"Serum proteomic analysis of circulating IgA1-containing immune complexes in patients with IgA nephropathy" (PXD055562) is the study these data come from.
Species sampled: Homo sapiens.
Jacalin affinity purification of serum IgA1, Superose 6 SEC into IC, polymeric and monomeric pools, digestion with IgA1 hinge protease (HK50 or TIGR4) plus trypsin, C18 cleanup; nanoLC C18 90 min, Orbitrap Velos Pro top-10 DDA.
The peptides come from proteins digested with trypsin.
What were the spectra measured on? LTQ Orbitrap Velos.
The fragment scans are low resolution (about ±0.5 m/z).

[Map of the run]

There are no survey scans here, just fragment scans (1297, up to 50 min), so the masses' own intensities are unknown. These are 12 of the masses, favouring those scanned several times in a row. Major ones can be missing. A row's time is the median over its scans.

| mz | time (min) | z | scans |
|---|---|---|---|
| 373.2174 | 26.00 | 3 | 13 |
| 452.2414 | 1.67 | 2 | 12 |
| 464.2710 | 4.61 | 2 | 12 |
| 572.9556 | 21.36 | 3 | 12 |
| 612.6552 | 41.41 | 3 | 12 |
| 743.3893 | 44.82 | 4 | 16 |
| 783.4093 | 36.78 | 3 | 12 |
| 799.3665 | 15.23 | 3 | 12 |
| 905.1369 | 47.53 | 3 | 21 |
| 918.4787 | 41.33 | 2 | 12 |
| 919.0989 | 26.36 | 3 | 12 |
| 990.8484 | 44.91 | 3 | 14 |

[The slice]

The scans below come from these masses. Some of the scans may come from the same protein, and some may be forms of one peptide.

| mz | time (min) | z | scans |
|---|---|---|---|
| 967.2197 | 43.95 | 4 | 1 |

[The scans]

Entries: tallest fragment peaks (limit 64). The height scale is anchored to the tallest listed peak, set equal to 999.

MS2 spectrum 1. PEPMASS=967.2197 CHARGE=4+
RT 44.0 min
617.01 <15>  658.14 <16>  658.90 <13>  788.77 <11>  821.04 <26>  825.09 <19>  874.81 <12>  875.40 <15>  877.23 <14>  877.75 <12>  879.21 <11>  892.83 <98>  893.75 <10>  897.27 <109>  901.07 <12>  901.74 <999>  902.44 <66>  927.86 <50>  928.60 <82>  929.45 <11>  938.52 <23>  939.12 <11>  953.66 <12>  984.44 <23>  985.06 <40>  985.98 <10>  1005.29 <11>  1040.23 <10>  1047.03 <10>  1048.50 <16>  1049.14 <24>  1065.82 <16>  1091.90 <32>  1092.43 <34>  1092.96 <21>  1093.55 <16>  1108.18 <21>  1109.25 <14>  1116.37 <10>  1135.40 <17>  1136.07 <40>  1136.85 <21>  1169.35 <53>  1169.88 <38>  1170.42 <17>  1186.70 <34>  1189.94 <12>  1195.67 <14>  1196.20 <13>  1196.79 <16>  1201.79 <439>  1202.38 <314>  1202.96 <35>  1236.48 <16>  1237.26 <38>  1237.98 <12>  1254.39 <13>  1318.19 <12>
Rank 1: NFPPSQDASGDLYTTSSQLTLPATQCLAGKSVTCHVK, good
Identified fragments:
901.74 y8+
1202.38 y35+++
928.60 y18++
984.44 b10-NH3+

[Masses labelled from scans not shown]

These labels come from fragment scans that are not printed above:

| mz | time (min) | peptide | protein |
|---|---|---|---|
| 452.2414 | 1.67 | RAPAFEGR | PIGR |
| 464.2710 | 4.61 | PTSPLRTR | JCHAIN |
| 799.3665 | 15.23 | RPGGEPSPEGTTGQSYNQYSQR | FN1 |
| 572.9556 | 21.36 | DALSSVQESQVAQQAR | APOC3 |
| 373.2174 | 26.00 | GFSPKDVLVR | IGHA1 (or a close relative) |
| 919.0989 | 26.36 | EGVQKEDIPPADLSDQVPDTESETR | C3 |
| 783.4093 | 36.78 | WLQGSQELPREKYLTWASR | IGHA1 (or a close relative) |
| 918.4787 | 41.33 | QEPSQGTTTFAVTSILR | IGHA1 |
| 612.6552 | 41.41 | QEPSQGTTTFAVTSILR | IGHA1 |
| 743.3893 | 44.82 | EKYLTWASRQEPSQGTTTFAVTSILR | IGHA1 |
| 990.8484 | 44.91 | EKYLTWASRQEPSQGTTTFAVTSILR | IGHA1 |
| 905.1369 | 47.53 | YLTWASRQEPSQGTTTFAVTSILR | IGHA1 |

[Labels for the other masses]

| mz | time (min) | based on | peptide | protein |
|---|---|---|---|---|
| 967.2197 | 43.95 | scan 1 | NFPPSQDASGDLYTTSSQLTLPATQCLAGKSVTCHVK | IGHA1 |